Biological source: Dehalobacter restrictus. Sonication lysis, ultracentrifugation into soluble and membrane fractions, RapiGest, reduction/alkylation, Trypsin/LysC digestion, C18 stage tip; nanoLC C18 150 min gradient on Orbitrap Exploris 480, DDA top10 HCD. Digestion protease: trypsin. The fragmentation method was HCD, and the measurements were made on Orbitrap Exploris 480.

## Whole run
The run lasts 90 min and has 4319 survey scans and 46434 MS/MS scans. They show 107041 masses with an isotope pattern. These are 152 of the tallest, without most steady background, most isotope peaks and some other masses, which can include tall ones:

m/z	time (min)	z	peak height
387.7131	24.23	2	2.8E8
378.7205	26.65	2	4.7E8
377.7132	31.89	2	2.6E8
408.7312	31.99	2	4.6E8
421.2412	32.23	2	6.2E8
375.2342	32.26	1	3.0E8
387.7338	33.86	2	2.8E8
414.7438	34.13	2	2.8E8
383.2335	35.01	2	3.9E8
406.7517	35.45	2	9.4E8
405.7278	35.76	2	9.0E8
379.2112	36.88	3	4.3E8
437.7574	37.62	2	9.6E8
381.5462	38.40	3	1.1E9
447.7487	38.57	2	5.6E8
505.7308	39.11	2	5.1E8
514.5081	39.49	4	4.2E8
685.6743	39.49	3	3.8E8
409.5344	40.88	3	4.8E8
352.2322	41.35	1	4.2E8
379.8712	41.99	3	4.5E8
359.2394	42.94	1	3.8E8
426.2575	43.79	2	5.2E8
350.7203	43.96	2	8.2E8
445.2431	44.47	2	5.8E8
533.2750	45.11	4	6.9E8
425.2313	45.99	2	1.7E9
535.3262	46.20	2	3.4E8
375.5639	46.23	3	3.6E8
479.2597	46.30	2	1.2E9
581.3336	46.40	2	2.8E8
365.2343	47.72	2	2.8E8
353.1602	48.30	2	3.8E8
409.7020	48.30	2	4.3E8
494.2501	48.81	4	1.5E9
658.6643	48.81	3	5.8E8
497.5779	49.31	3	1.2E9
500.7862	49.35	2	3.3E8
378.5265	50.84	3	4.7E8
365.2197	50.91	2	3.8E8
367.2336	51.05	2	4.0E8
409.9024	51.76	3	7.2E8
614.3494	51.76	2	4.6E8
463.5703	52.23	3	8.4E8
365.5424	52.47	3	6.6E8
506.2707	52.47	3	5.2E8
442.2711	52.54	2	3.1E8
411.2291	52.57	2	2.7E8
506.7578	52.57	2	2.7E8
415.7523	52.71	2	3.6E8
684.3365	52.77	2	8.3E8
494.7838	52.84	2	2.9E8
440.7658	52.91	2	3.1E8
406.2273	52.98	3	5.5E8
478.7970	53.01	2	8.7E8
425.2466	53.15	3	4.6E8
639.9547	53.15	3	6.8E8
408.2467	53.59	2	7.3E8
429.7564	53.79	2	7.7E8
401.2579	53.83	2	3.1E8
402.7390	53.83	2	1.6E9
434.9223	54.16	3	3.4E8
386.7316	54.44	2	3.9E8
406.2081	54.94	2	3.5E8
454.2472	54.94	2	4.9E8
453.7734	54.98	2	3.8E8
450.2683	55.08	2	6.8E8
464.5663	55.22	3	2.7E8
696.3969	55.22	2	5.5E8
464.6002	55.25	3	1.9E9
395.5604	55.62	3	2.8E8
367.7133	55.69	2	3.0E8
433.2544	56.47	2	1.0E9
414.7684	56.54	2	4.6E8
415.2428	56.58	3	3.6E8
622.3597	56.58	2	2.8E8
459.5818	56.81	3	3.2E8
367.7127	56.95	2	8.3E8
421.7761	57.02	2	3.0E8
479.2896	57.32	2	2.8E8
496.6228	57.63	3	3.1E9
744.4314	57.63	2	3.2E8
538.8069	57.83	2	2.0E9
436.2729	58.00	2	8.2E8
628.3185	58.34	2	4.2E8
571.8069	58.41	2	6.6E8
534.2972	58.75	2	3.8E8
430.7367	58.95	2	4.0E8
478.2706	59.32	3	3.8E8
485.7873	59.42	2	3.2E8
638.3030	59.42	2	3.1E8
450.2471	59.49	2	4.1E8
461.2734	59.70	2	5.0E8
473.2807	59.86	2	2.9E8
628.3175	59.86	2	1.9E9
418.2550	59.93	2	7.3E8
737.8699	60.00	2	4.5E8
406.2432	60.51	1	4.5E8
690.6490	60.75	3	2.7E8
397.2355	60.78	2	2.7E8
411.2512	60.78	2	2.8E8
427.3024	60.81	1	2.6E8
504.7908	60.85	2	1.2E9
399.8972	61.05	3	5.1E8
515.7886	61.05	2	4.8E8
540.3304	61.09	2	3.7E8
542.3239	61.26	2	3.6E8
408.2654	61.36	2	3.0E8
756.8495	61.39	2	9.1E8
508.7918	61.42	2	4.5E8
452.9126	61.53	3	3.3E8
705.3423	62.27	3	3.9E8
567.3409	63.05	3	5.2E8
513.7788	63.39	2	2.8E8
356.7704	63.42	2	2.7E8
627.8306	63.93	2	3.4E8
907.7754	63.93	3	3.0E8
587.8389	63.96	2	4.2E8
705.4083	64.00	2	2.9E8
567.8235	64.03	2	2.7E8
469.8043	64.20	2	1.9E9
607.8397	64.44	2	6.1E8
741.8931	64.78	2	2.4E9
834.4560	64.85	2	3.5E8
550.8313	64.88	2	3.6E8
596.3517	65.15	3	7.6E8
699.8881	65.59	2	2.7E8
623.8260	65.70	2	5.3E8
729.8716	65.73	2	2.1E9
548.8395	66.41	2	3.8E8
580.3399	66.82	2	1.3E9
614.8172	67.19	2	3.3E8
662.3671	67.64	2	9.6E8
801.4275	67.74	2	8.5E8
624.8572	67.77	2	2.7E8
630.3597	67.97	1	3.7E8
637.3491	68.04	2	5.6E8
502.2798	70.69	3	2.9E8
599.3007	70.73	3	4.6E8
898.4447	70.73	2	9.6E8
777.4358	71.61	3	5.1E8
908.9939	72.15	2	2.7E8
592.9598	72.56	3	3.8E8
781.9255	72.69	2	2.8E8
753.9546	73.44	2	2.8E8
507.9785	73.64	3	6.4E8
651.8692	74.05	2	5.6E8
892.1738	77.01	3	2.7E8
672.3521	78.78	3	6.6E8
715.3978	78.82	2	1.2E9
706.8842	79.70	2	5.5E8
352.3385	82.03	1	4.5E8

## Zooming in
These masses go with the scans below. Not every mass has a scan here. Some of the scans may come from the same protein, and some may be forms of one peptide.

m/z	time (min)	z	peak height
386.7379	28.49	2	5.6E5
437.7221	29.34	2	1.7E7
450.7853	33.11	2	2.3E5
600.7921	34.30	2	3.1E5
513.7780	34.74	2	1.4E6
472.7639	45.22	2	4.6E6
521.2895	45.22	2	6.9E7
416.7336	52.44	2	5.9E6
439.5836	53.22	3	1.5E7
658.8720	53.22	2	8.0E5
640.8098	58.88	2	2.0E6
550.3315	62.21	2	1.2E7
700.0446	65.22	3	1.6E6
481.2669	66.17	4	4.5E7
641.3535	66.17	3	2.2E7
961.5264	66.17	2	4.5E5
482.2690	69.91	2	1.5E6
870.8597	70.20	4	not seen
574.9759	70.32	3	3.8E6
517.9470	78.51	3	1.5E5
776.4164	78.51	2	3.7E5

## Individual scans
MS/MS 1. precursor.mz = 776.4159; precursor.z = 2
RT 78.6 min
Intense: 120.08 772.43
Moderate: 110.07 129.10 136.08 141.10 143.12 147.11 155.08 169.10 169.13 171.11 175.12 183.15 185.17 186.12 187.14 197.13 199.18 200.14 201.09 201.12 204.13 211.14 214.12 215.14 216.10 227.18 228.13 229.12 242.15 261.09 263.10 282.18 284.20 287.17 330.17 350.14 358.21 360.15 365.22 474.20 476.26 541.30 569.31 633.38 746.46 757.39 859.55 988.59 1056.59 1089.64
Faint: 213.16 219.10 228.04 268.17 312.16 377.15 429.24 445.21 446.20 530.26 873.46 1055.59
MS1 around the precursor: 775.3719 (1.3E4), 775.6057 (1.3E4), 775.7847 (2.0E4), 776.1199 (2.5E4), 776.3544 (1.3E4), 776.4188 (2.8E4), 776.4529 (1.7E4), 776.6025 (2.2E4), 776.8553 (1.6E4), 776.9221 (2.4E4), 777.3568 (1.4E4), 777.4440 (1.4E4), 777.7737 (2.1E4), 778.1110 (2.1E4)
Match: GNSGFTELLLTMLR
Certainty: 0.90
From: NAD-dependent epimerase/dehydratase family protein (GQ588_09990, A0A857DJQ2)
Peak assignments:
m/z 120.08: imm(F)
m/z 175.12: y1
m/z 633.38: y5
m/z 746.46: y6
m/z 859.55: y7
m/z 988.59: y8
m/z 1089.64: y9

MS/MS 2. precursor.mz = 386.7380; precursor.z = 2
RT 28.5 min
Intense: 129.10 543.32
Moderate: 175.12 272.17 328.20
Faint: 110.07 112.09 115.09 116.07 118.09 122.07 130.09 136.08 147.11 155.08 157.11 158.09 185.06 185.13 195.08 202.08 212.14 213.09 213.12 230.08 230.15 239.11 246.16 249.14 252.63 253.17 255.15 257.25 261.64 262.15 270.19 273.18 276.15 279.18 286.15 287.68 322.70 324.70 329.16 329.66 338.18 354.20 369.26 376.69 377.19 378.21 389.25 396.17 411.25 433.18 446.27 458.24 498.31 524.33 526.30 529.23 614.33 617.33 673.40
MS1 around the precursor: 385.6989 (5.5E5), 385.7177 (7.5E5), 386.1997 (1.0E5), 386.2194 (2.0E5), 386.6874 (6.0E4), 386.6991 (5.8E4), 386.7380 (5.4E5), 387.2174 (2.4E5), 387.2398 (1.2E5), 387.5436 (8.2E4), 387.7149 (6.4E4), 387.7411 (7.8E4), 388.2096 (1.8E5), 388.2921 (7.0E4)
Match: TKPGITR
Certainty: 0.55
From: NAD-dependent epimerase/dehydratase family protein (GQ588_09990, A0A857DJQ2), if the peptide is right
Peak assignments:
m/z 112.09: imm(R-NH3)
m/z 155.08: internal PG
m/z 157.11: y1-H2O
m/z 158.09: y1-NH3
m/z 175.12: y1
m/z 212.14: b2-H2O
m/z 213.12: b2-NH3
m/z 230.15: b2
m/z 272.17: y5++
m/z 389.25: y3
m/z 446.27: y4
m/z 526.30: y5-NH3
m/z 543.32: y5

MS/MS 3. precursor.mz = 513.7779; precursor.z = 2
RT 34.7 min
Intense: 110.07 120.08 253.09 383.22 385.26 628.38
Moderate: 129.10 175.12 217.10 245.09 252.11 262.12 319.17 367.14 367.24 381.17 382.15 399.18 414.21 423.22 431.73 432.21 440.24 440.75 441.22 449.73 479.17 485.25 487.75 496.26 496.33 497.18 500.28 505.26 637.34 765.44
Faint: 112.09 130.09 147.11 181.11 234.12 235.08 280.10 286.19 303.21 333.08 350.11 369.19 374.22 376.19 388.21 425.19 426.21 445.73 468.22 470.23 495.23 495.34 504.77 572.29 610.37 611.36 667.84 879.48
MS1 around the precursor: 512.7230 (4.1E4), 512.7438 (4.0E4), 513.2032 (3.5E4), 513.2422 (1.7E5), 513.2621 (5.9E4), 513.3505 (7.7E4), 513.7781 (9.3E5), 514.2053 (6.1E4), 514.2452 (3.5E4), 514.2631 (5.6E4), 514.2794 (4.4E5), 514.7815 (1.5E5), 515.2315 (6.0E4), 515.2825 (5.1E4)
Match: FNHDPLRK
Certainty: 0.99
From: SsrA-binding protein (smpB, A0A857DML6)
Peak assignments:
m/z 110.07: imm(H)
m/z 112.09: imm(R-NH3)
m/z 120.08: imm(F)
m/z 129.10: y1-H2O
m/z 130.09: y1-NH3
m/z 147.11: y1
m/z 234.12: a2
m/z 245.09: b2-NH3
m/z 252.11: internal NH
m/z 253.09: internal HD
m/z 262.12: b2
m/z 286.19: y2-NH3
m/z 303.21: y2
m/z 367.14: internal NHD
m/z 367.24: internal PLR
m/z 374.22: y6-H2O++
m/z 381.17: b3-H2O
m/z 382.15: b3-NH3
m/z 383.22: y6++
m/z 399.18: b3
m/z 431.73: y7-NH3++
m/z 432.21: b7-NH3++
m/z 440.24: y7++
m/z 495.34: y4-H2O
m/z 496.33: y4-NH3
m/z 497.18: b4-NH3
m/z 504.77: precursor-H2O++
m/z 505.26: precursor-NH3++
m/z 610.37: y5-H2O
m/z 611.36: y5-NH3
m/z 628.38: y5
m/z 765.44: y6
m/z 879.48: y7

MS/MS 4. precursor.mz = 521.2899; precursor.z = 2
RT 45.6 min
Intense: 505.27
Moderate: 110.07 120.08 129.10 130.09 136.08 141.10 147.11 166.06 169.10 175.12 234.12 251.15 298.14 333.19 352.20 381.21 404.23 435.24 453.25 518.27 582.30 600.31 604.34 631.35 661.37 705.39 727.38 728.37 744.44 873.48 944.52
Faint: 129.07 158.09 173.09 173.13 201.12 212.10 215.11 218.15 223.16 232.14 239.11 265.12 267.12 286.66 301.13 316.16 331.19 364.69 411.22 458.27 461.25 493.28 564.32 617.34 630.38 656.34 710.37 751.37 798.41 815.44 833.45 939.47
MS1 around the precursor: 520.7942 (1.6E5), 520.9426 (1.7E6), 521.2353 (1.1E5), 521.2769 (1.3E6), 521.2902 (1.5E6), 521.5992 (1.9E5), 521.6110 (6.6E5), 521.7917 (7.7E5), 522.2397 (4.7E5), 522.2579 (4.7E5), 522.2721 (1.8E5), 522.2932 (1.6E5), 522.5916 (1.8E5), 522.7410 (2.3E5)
Match: PAEILHYAK
Certainty: 0.99
From: Nucleoside diphosphate kinase (ndk, A0A857DFB3)
Peak assignments:
m/z 110.07: imm(H)
m/z 129.10: y1-H2O
m/z 130.09: y1-NH3
m/z 136.08: imm(Y)
m/z 141.10: a2
m/z 147.11: y1
m/z 169.10: b2
m/z 201.12: y2-NH3
m/z 218.15: y2
m/z 298.14: b3
m/z 331.19: b6++
m/z 381.21: y3
m/z 411.22: b4
m/z 493.28: internal EILH
m/z 518.27: y4
m/z 631.35: y5
m/z 661.37: b6
m/z 744.44: y6
m/z 873.48: y7
m/z 944.52: y8

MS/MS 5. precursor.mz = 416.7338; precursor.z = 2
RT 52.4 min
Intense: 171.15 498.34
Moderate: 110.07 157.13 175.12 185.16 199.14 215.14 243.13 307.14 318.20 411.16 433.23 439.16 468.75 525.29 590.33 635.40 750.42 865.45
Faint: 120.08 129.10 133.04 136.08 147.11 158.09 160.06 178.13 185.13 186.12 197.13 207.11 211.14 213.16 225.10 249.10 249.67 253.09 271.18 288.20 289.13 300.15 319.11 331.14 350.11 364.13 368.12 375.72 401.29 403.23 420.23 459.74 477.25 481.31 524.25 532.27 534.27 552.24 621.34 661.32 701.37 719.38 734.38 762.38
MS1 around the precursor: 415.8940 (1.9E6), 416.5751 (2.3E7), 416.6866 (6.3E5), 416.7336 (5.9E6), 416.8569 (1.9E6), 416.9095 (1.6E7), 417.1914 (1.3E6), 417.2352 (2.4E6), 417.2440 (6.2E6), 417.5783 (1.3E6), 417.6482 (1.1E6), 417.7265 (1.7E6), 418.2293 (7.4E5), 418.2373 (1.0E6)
Match: IELGLC[Carbamidomethyl]K
Certainty: 0.90
From: SsrA-binding protein (smpB, A0A857DML6)
Peak assignments:
m/z 129.10: y1-H2O
m/z 133.04: imm(C(cam))
m/z 147.11: y1
m/z 215.14: a2
m/z 243.13: b2
m/z 289.13: y2-H2O
m/z 307.14: y2
m/z 420.23: y3
m/z 477.25: y4
m/z 590.33: y5
m/z 701.37: y6-H2O
m/z 719.38: y6
Probably mixed in: VVIADDHPLLR (3+), giving y1 175.12, b2 199.14, y2 288.20, y3 401.29, y4 498.34, y5 635.40, y6 750.42, y7 865.45

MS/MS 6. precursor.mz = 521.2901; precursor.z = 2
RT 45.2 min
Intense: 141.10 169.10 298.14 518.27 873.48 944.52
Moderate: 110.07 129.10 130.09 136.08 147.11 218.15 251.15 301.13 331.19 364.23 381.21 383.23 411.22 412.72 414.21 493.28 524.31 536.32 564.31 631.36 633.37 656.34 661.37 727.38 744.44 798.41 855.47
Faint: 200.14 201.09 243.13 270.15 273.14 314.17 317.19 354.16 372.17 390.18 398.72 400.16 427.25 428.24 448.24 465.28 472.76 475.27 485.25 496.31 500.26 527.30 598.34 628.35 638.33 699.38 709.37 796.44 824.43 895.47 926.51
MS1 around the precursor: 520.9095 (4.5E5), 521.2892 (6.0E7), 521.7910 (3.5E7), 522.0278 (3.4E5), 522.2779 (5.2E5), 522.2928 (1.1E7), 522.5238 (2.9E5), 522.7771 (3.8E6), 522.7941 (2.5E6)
The same precursor as scan 4 and at about the same time. Shared peaks include that scan's y1, y2, y3, y4, y5, y6, y7 and y8.
Match: PAEILHYAK
Certainty: 0.99
From: Nucleoside diphosphate kinase (ndk, A0A857DFB3)
Peak assignments:
m/z 110.07: imm(H)
m/z 129.10: y1-H2O
m/z 130.09: y1-NH3
m/z 136.08: imm(Y)
m/z 141.10: a2
m/z 147.11: y1
m/z 169.10: b2
m/z 200.14: y2-H2O
m/z 201.09: internal AE
m/z 218.15: y2
m/z 243.13: internal EI
m/z 251.15: internal LH
m/z 270.15: a3
m/z 273.14: internal HY-CO
m/z 298.14: b3
m/z 301.13: internal HY
m/z 314.17: internal AEI
m/z 331.19: b6++
m/z 364.23: internal ILH
m/z 372.17: internal HYA
m/z 381.21: y3
m/z 383.23: a4
m/z 411.22: b4
m/z 412.72: b7++
m/z 414.21: internal LHY
m/z 427.25: internal AEIL
m/z 428.24: y7-H2O++
m/z 448.24: b8++
m/z 472.76: y8++
m/z 485.25: internal LHYA
m/z 493.28: internal EILH
m/z 496.31: a5
m/z 500.26: y4-H2O
m/z 518.27: y4
m/z 524.31: b5
m/z 527.30: internal ILHY
m/z 631.36: y5
m/z 633.37: a6
m/z 661.37: b6
m/z 744.44: y6
m/z 796.44: a7
m/z 824.43: b7
m/z 855.47: y7-H2O
m/z 873.48: y7
m/z 895.47: b8
m/z 926.51: y8-H2O
m/z 944.52: y8

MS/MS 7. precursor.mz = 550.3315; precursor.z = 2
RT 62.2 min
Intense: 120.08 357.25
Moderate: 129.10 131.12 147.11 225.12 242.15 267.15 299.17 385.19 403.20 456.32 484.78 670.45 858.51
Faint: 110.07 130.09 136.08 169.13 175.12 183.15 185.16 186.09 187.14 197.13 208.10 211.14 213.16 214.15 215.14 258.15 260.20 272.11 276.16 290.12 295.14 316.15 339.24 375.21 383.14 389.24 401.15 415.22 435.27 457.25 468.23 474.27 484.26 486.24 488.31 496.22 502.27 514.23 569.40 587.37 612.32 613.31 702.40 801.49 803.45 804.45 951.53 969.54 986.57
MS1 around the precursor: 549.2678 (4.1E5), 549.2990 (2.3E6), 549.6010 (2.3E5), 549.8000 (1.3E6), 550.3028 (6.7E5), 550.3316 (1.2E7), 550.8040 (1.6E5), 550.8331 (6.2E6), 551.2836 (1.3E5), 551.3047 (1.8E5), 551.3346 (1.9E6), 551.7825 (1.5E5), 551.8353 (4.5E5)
Match: LQGMTLVPLK
Certainty: 0.99
From: SsrA-binding protein (smpB, A0A857DML6)
Peak assignments:
m/z 129.10: y1-H2O
m/z 130.09: y1-NH3
m/z 147.11: y1
m/z 169.13: internal VP-CO
m/z 183.15: internal PL-CO
m/z 185.16: internal LV-CO
m/z 186.09: internal QG
m/z 187.14: internal TL-CO
m/z 197.13: internal VP
m/z 211.14: internal PL
m/z 213.16: internal LV
m/z 214.15: a2
m/z 215.14: internal TL
m/z 225.12: b2-NH3
m/z 242.15: b2
m/z 260.20: y2
m/z 272.11: internal GMT-H2O
m/z 290.12: internal GMT
m/z 299.17: b3
m/z 339.24: y3-H2O
m/z 357.25: y3
m/z 403.20: internal GMTL
m/z 456.32: y4
m/z 484.78: y9-H2O++
m/z 514.23: b5-NH3
m/z 569.40: y5
m/z 670.45: y6
m/z 801.49: y7
m/z 858.51: y8
m/z 969.54: y9-NH3
m/z 986.57: y9
Probably mixed in: FFTDVVLEK (2+), giving y2 276.16, b2 295.14, y3 389.24, y4 488.31, y5 587.37, y7 803.45

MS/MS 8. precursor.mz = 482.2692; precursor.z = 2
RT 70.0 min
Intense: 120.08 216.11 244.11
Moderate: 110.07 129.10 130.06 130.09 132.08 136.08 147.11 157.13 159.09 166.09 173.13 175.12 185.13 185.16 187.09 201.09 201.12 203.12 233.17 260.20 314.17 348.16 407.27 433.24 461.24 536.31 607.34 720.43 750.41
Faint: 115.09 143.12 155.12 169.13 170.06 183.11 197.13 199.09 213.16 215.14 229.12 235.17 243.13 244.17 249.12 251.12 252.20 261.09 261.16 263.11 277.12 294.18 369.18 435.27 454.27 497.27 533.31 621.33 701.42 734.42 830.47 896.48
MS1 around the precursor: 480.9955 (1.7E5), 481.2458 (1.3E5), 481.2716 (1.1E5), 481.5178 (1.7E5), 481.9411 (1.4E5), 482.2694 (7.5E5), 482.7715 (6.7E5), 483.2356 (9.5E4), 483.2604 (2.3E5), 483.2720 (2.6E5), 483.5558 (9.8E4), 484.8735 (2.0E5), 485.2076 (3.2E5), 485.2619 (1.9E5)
Match: GWLAEFIK
Certainty: 0.99
From: NAD-dependent epimerase/dehydratase family protein (GQ588_09990, A0A857DJQ2)
Peak assignments:
m/z 120.08: imm(F)
m/z 129.10: y1-H2O
m/z 130.09: y1-NH3
m/z 147.11: y1
m/z 159.09: imm(W)
m/z 216.11: a2
m/z 244.11: b2
m/z 260.20: y2
m/z 314.17: internal LAE
m/z 348.16: internal AEF
m/z 407.27: y3
m/z 461.24: internal LAEF
m/z 536.31: y4
m/z 607.34: y5
m/z 720.43: y6

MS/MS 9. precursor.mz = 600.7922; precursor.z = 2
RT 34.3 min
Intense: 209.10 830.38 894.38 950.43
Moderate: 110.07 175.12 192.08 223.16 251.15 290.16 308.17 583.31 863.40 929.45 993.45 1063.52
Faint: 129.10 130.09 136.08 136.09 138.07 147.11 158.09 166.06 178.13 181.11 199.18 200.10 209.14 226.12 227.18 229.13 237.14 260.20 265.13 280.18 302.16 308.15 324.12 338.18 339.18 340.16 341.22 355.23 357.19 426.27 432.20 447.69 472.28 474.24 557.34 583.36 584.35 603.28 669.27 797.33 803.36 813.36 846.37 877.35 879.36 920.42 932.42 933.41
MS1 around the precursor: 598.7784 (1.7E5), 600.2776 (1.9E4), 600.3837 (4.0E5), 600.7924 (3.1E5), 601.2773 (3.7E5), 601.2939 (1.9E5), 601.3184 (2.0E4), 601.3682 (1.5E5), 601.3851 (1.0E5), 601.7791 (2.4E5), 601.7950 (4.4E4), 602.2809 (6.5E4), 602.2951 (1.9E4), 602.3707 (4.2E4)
Match: HISPYEQGNR
Certainty: 0.99
From: SsrA-binding protein (smpB, A0A857DML6)
Peak assignments:
m/z 110.07: imm(H)
m/z 136.08: imm(Y)
m/z 158.09: y1-NH3
m/z 175.12: y1
m/z 223.16: a2
m/z 251.15: b2
m/z 338.18: b3
m/z 432.20: y7++
m/z 474.24: y4
m/z 603.28: y5
m/z 846.37: y7-NH3
m/z 863.40: y7
m/z 932.42: y8-H2O
m/z 933.41: y8-NH3
m/z 950.43: y8
m/z 1063.52: y9

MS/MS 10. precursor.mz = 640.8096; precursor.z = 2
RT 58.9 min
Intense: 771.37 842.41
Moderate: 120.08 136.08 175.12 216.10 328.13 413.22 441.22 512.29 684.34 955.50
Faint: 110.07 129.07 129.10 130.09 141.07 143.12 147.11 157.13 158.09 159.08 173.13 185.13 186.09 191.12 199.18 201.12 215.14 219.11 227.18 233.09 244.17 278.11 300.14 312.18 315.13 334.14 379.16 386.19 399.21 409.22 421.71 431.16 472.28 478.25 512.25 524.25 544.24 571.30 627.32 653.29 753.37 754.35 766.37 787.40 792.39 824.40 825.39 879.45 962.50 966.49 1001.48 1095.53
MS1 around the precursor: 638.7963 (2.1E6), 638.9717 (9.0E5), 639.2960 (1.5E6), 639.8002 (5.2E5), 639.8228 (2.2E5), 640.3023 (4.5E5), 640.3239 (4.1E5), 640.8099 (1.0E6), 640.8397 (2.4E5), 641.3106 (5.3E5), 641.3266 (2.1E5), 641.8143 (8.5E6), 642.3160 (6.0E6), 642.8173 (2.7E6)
Match: NAESLLEDYAR
Certainty: 0.99
From: NAD-dependent epimerase/dehydratase family protein (GQ588_09990, A0A857DJQ2)
Peak assignments:
m/z 136.08: imm(Y)
m/z 158.09: a2
m/z 175.12: y1
m/z 186.09: b2
m/z 315.13: b3
m/z 409.22: y3
m/z 524.25: y4
m/z 653.29: y5
m/z 766.37: y6
m/z 966.49: y8
m/z 1095.53: y9

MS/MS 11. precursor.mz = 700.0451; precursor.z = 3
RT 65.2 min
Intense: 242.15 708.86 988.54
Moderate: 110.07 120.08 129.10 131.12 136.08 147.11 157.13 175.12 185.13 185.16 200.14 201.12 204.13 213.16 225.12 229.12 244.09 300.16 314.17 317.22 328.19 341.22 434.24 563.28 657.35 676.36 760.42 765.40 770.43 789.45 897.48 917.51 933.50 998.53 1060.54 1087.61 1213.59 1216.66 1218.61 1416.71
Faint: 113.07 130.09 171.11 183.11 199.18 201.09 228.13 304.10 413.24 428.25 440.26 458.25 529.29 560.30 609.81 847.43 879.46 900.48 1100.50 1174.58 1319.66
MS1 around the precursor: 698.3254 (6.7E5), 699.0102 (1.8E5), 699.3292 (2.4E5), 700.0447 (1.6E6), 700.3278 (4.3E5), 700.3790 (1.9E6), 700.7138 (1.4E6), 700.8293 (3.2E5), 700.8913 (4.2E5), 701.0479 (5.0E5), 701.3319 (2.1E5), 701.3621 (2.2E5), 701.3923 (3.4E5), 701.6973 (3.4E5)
Match: LQVLDIPTGYTHSIENLGK
Certainty: 0.99
From: NAD-dependent epimerase/dehydratase family protein (GQ588_09990, A0A857DJQ2)
Peak assignments:
m/z 110.07: imm(H)
m/z 129.10: y1-H2O
m/z 130.09: y1-NH3
m/z 136.08: imm(Y)
m/z 147.11: y1
m/z 204.13: y2
m/z 225.12: b2-NH3
m/z 242.15: b2
m/z 317.22: y3
m/z 328.19: internal VLD
m/z 341.22: b3
m/z 560.30: y5
m/z 609.81: y11++
m/z 708.86: y13++
m/z 760.42: y7
m/z 765.40: y14++
m/z 879.46: y16++
m/z 897.48: y8
m/z 998.53: y9
m/z 1218.61: y11
m/z 1319.66: y12
m/z 1416.71: y13
Probably mixed in: LAEVAQILEATSR (2+), giving y1 175.12, b2 185.13, b3 314.17, b4 413.24, y4 434.24, y5 563.28, y6 676.36, y7 789.45, y8 917.51, y9 988.54, y10 1087.61, y11 1216.66

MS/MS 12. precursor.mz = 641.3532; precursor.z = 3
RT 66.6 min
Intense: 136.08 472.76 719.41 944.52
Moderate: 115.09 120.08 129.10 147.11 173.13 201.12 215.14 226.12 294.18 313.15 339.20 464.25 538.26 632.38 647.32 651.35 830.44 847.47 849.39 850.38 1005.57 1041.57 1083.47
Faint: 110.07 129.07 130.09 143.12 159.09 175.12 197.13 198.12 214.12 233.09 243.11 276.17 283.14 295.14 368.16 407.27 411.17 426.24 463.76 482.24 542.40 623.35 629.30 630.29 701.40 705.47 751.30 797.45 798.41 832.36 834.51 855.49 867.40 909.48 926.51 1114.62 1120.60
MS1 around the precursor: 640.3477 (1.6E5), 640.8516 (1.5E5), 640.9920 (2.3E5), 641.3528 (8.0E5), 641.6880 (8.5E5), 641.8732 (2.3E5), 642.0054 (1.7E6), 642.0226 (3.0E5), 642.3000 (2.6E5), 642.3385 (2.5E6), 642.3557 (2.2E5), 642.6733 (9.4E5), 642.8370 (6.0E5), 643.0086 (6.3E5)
Compared with scan 6, this peptide measures about 880.47 Da heavier. Shared peaks include scan 6's y1, y8 and y8++.
Match: EISLYFKPAEILHYAK
Certainty: 0.60
From: Nucleoside diphosphate kinase (ndk, A0A857DFB3), if the peptide is right
Peak assignments:
m/z 110.07: imm(H)
m/z 120.08: imm(F)
m/z 129.10: y1-H2O
m/z 130.09: y1-NH3
m/z 136.08: imm(Y)
m/z 147.11: y1
m/z 201.12: y2-NH3
m/z 215.14: a2
m/z 426.24: internal KPAE
m/z 463.76: y8-H2O++
m/z 464.25: y8-NH3++
m/z 472.76: y8++
m/z 926.51: y8-H2O
m/z 944.52: y8
m/z 1041.57: y9

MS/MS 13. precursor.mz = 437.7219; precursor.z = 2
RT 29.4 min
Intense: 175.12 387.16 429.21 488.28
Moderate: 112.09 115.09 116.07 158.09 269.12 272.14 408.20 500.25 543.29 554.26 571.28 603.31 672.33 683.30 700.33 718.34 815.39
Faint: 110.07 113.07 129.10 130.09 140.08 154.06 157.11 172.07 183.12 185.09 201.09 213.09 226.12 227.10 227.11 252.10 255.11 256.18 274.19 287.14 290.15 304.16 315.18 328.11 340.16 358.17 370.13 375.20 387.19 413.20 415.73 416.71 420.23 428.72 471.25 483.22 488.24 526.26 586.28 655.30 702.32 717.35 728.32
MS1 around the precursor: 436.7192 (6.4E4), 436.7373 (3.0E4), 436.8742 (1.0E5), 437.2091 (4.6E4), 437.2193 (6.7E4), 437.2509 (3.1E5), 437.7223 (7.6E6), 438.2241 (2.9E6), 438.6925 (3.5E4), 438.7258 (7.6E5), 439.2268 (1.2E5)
Match: RDDLAER
Certainty: 0.99
From: SsrA-binding protein (smpB, A0A857DML6)
Peak assignments:
m/z 112.09: imm(R-NH3)
m/z 157.11: y1-H2O
m/z 158.09: y1-NH3
m/z 175.12: y1
m/z 201.09: internal AE
m/z 255.11: b2-NH3
m/z 272.14: b2
m/z 287.14: y2-NH3
m/z 304.16: y2
m/z 358.17: y3-NH3
m/z 370.13: b3-NH3
m/z 375.20: y3
m/z 387.16: b3
m/z 428.72: precursor-H2O++
m/z 429.21: precursor-NH3++
m/z 471.25: y4-NH3
m/z 483.22: b4-NH3
m/z 488.28: y4
m/z 500.25: b4
m/z 543.29: a5
m/z 554.26: b5-NH3
m/z 571.28: b5
m/z 586.28: y5-NH3
m/z 603.31: y5
m/z 672.33: a6
m/z 683.30: b6-NH3
m/z 700.33: b6
m/z 718.34: y6

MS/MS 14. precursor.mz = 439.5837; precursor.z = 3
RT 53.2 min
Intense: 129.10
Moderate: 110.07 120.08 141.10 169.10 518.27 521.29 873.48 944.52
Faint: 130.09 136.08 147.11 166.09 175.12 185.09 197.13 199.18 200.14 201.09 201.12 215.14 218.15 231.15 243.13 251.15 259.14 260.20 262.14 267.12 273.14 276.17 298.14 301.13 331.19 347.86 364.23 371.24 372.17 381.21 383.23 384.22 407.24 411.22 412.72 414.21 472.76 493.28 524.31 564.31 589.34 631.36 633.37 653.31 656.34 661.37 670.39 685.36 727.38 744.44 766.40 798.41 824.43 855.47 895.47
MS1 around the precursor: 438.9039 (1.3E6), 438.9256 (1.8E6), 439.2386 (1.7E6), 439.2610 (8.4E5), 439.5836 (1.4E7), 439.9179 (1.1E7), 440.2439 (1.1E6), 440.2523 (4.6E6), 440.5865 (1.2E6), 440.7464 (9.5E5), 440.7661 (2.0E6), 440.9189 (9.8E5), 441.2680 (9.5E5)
Against scan 6, this peptide measures about 275.16 Da heavier. Shared peaks include that scan's y2, y3, y4, y5, y6, y7, y8 and y8++.
Match: FKPAEILHYAK
Certainty: 0.99
From: Nucleoside diphosphate kinase (ndk, A0A857DFB3)
Peak assignments:
m/z 110.07: imm(H)
m/z 120.08: imm(F)
m/z 129.10: y1-H2O
m/z 130.09: y1-NH3
m/z 136.08: imm(Y)
m/z 147.11: y1
m/z 200.14: y2-H2O
m/z 201.12: y2-NH3
m/z 218.15: y2
m/z 259.14: b2-NH3
m/z 276.17: b2
m/z 298.14: internal PAE
m/z 347.86: y9+++
m/z 364.23: internal ILH
m/z 372.17: internal HYA
m/z 381.21: y3
m/z 411.22: internal PAEI
m/z 414.21: internal LHY
m/z 472.76: y8++
m/z 493.28: internal EILH
m/z 518.27: y4
m/z 521.29: y9++
m/z 524.31: internal PAEIL
m/z 631.36: y5
m/z 661.37: internal PAEILH
m/z 744.44: y6
m/z 855.47: y7-H2O
m/z 873.48: y7
m/z 944.52: y8

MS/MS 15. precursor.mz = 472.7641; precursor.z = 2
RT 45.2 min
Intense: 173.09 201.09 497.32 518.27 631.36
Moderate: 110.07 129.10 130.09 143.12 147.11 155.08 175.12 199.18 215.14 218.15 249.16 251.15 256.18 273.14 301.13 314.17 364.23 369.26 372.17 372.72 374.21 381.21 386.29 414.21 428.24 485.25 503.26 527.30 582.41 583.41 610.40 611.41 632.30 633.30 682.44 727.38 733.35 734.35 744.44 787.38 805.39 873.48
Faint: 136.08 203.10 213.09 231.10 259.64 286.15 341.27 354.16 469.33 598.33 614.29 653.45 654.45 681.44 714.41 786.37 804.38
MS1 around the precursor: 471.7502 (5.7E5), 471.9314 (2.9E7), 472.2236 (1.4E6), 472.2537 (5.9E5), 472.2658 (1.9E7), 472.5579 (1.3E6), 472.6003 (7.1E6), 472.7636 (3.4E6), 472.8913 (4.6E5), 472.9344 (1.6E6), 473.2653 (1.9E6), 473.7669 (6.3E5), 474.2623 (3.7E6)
Against scan 4, this peptide measures about 97.05 Da lighter. The two peak together, so the shorter may have broken off the longer in the ion source. The peaks in common include that scan's y1, y2, y3, y4, y5, y6 and y7. Shifted by that mass: scan 4's b3 to 201.09 (b2 here), b4 to 314.17 (b3 here).
Match: AEILHYAK
Certainty: 0.99
From: Nucleoside diphosphate kinase (ndk, A0A857DFB3)
Peak assignments:
m/z 110.07: imm(H)
m/z 129.10: y1-H2O
m/z 130.09: y1-NH3
m/z 136.08: imm(Y)
m/z 147.11: y1
m/z 173.09: a2
m/z 201.09: b2
m/z 218.15: y2
m/z 251.15: internal LH
m/z 259.64: y4++
m/z 273.14: internal HY-CO
m/z 301.13: internal HY
m/z 314.17: b3
m/z 364.23: internal ILH
m/z 372.17: internal HYA
m/z 372.72: y6++
m/z 381.21: y3
m/z 414.21: internal LHY
m/z 428.24: y7-H2O++
m/z 485.25: internal LHYA
m/z 518.27: y4
m/z 527.30: internal ILHY
m/z 631.36: y5
m/z 727.38: b6
m/z 744.44: y6
m/z 873.48: y7

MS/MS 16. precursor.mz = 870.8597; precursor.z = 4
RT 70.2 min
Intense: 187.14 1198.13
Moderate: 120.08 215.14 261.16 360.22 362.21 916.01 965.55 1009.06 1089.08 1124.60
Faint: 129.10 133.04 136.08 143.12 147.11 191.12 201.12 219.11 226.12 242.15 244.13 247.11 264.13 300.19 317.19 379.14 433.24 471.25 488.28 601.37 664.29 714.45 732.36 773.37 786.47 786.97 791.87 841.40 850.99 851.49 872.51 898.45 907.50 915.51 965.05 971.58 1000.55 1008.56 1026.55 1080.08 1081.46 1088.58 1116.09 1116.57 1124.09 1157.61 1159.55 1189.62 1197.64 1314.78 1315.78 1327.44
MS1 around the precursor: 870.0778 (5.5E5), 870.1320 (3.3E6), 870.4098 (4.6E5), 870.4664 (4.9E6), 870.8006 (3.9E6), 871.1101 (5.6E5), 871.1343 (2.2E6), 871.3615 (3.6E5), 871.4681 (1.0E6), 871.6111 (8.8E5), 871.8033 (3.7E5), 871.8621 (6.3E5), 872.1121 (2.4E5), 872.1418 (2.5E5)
Match: none found
Seems to contain ions of: TIFAC[Carbamidomethyl]SVEETRPVFTGVLLQVNK (3+), giving y1 147.11, b2 215.14, y2 261.16, y3 360.22, b3 362.21, b4 433.24, y4 488.28, y5 601.37, y6 714.45, y9 971.58, y12 1314.78

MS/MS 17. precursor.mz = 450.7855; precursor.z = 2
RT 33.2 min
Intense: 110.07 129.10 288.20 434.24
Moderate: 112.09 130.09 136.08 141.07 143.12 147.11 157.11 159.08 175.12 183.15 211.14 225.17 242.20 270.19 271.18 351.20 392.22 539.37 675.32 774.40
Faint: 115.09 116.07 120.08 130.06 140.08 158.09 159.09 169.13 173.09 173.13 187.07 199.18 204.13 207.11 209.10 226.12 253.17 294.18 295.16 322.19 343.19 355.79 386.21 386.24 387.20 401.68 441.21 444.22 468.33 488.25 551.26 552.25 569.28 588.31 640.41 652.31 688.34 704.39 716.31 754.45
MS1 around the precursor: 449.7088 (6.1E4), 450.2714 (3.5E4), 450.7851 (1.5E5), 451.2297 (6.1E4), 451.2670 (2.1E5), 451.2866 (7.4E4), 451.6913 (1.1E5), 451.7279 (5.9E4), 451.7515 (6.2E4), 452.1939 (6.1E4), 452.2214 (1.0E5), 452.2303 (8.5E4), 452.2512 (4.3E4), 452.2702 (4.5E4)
Match: RIVVATNK
Certainty: 0.75
From: PilZ domain-containing protein (GQ588_08055, A0A857DI42), if the peptide is right
Peak assignments:
m/z 112.09: imm(R-NH3)
m/z 129.10: y1-H2O
m/z 130.09: y1-NH3
m/z 147.11: y1
m/z 242.20: a2
m/z 253.17: b2-NH3
m/z 270.19: b2
m/z 468.33: b4
m/z 539.37: b5
m/z 640.41: b6
m/z 754.45: b7

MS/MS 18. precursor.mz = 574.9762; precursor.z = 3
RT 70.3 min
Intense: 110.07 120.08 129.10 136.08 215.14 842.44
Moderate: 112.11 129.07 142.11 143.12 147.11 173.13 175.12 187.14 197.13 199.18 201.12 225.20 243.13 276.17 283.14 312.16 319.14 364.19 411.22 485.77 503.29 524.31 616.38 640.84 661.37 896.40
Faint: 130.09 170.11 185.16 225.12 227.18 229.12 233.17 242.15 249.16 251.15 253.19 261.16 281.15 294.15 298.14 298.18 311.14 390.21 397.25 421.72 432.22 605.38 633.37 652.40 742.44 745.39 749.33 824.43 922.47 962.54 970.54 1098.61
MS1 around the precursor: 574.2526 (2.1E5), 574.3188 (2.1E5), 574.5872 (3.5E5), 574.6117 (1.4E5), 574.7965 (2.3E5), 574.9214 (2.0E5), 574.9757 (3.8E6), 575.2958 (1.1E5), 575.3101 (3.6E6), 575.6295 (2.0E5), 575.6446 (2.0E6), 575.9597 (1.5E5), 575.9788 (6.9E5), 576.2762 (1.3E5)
Match: EISLYFKPAEILHY
Certainty: 0.99
From: Nucleoside diphosphate kinase (ndk, A0A857DFB3)
Peak assignments:
m/z 110.07: imm(H)
m/z 120.08: imm(F)
m/z 136.08: imm(Y)
m/z 173.13: internal IS-CO
m/z 199.18: internal IL-CO
m/z 201.12: internal IS
m/z 215.14: a2
m/z 225.12: b2-H2O
m/z 227.18: internal IL
m/z 243.13: b2
m/z 251.15: internal LH
m/z 276.17: internal FK
m/z 283.14: internal YF-CO
m/z 298.14: internal PAE
m/z 311.14: internal YF
m/z 312.16: b3-H2O
m/z 319.14: y2
m/z 364.19: internal SLY
m/z 411.22: internal PAEI
m/z 421.72: y7++
m/z 432.22: y3
m/z 485.77: y8++
m/z 524.31: internal PAEIL
m/z 640.84: y10++
m/z 661.37: internal PAEILH
m/z 745.39: y6
m/z 824.43: y7-H2O
m/z 842.44: y7
m/z 970.54: y8

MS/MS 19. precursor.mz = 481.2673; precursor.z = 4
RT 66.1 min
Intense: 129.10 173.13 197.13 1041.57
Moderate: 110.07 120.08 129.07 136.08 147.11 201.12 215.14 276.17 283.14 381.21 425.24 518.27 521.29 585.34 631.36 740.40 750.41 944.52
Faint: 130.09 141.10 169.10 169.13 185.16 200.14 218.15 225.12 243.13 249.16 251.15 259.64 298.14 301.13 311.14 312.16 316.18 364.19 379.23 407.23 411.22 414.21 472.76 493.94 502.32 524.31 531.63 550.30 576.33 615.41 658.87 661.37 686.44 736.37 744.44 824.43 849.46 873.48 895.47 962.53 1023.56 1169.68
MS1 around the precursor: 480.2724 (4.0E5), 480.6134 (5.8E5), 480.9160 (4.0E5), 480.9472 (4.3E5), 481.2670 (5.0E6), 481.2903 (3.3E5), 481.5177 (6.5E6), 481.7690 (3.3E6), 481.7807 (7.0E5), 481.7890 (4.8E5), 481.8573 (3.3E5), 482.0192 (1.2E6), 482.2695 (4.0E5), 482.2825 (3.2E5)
Relative to scan 18, this peptide measures about 199.13 Da heavier. Shared peaks include scan 18's b2. Moved by the same mass, divided by the ion's charge: that scan's y2 to 518.27 (y4 here), y3 to 631.36 (y5 here), y6 to 944.52 (y8 here), y7 to 1041.57 (y9 here), y7++ to 521.29 (y9++ here).
Match: EISLYFKPAEILHYAK
Certainty: 0.99
From: Nucleoside diphosphate kinase (ndk, A0A857DFB3)
Peak assignments:
m/z 110.07: imm(H)
m/z 120.08: imm(F)
m/z 129.10: y1-H2O
m/z 130.09: y1-NH3
m/z 136.08: imm(Y)
m/z 141.10: internal PA-CO
m/z 147.11: y1
m/z 169.10: internal PA
m/z 200.14: y2-H2O
m/z 201.12: y2-NH3
m/z 215.14: a2
m/z 218.15: y2
m/z 225.12: b2-H2O
m/z 243.13: b2
m/z 251.15: internal LH
m/z 259.64: y4++
m/z 276.17: internal FK
m/z 283.14: internal YF-CO
m/z 298.14: internal PAE
m/z 301.13: internal HY
m/z 311.14: internal YF
m/z 312.16: b3-H2O
m/z 316.18: y5++
m/z 364.19: y3-NH3
m/z 381.21: y3
m/z 411.22: internal PAEI
m/z 414.21: internal LHY
m/z 425.24: b4-H2O
m/z 472.76: y8++
m/z 493.94: y12+++
m/z 518.27: y4
m/z 521.29: y9++
m/z 524.31: internal PAEIL
m/z 531.63: y13+++
m/z 576.33: y10-H2O++
m/z 585.34: y10++
m/z 631.36: y5
m/z 658.87: y11++
m/z 661.37: internal PAEILH
m/z 740.40: y12++
m/z 744.44: y6
m/z 873.48: y7
m/z 944.52: y8
m/z 1023.56: y9-H2O
m/z 1041.57: y9
m/z 1169.68: y10

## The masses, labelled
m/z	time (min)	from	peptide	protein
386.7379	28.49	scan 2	TKPGITR (uncertain)	NAD-dependent epimerase/dehydratase family protein (A0A857DJQ2), if the peptide is right
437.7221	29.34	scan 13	RDDLAER	smpB
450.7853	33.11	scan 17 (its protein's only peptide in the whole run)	RIVVATNK (uncertain)	PilZ domain-containing protein (A0A857DI42), if the peptide is right (rests on one peptide)
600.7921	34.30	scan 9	HISPYEQGNR	smpB
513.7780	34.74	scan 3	FNHDPLRK	smpB
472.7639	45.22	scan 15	AEILHYAK	ndk
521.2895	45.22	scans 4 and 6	PAEILHYAK	ndk
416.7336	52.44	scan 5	IELGLC[Carbamidomethyl]K	smpB
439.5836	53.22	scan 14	FKPAEILHYAK	ndk
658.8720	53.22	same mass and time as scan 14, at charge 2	FKPAEILHYAK	ndk
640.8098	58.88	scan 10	NAESLLEDYAR	NAD-dependent epimerase/dehydratase family protein (A0A857DJQ2)
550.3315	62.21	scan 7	LQGMTLVPLK	smpB
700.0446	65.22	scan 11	LQVLDIPTGYTHSIENLGK	NAD-dependent epimerase/dehydratase family protein (A0A857DJQ2)
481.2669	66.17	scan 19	EISLYFKPAEILHYAK	ndk
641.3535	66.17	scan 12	EISLYFKPAEILHYAK (uncertain)	ndk, if the peptide is right
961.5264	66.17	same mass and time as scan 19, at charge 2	EISLYFKPAEILHYAK	ndk
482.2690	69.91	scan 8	GWLAEFIK	NAD-dependent epimerase/dehydratase family protein (A0A857DJQ2)
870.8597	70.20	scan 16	unassigned	-
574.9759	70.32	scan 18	EISLYFKPAEILHY	ndk
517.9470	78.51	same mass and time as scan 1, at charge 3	GNSGFTELLLTMLR	NAD-dependent epimerase/dehydratase family protein (A0A857DJQ2)
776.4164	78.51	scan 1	GNSGFTELLLTMLR	NAD-dependent epimerase/dehydratase family protein (A0A857DJQ2)

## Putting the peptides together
- Scans 1, 8, 10 and 11: 4 peptides of NAD-dependent epimerase/dehydratase family protein (GQ588_09990, A0A857DJQ2). These scans cover residues 68-81, 109-119, 261-268 and 327-345 of its 370 residues. Scan 2 may belong here too.
- Scans 3, 5, 7, 9 and 13: 5 peptides of SsrA-binding protein (smpB, A0A857DML6). These scans cover residues 63-80, 99-108, 118-124 and 132-138 of its 154 residues.
- Scans 4, 6, 14, 15, 18 and 19: 5 peptides of Nucleoside diphosphate kinase (ndk, A0A857DFB3). These scans cover residues 126-141 of its 149 residues. Scan 12 may belong here too.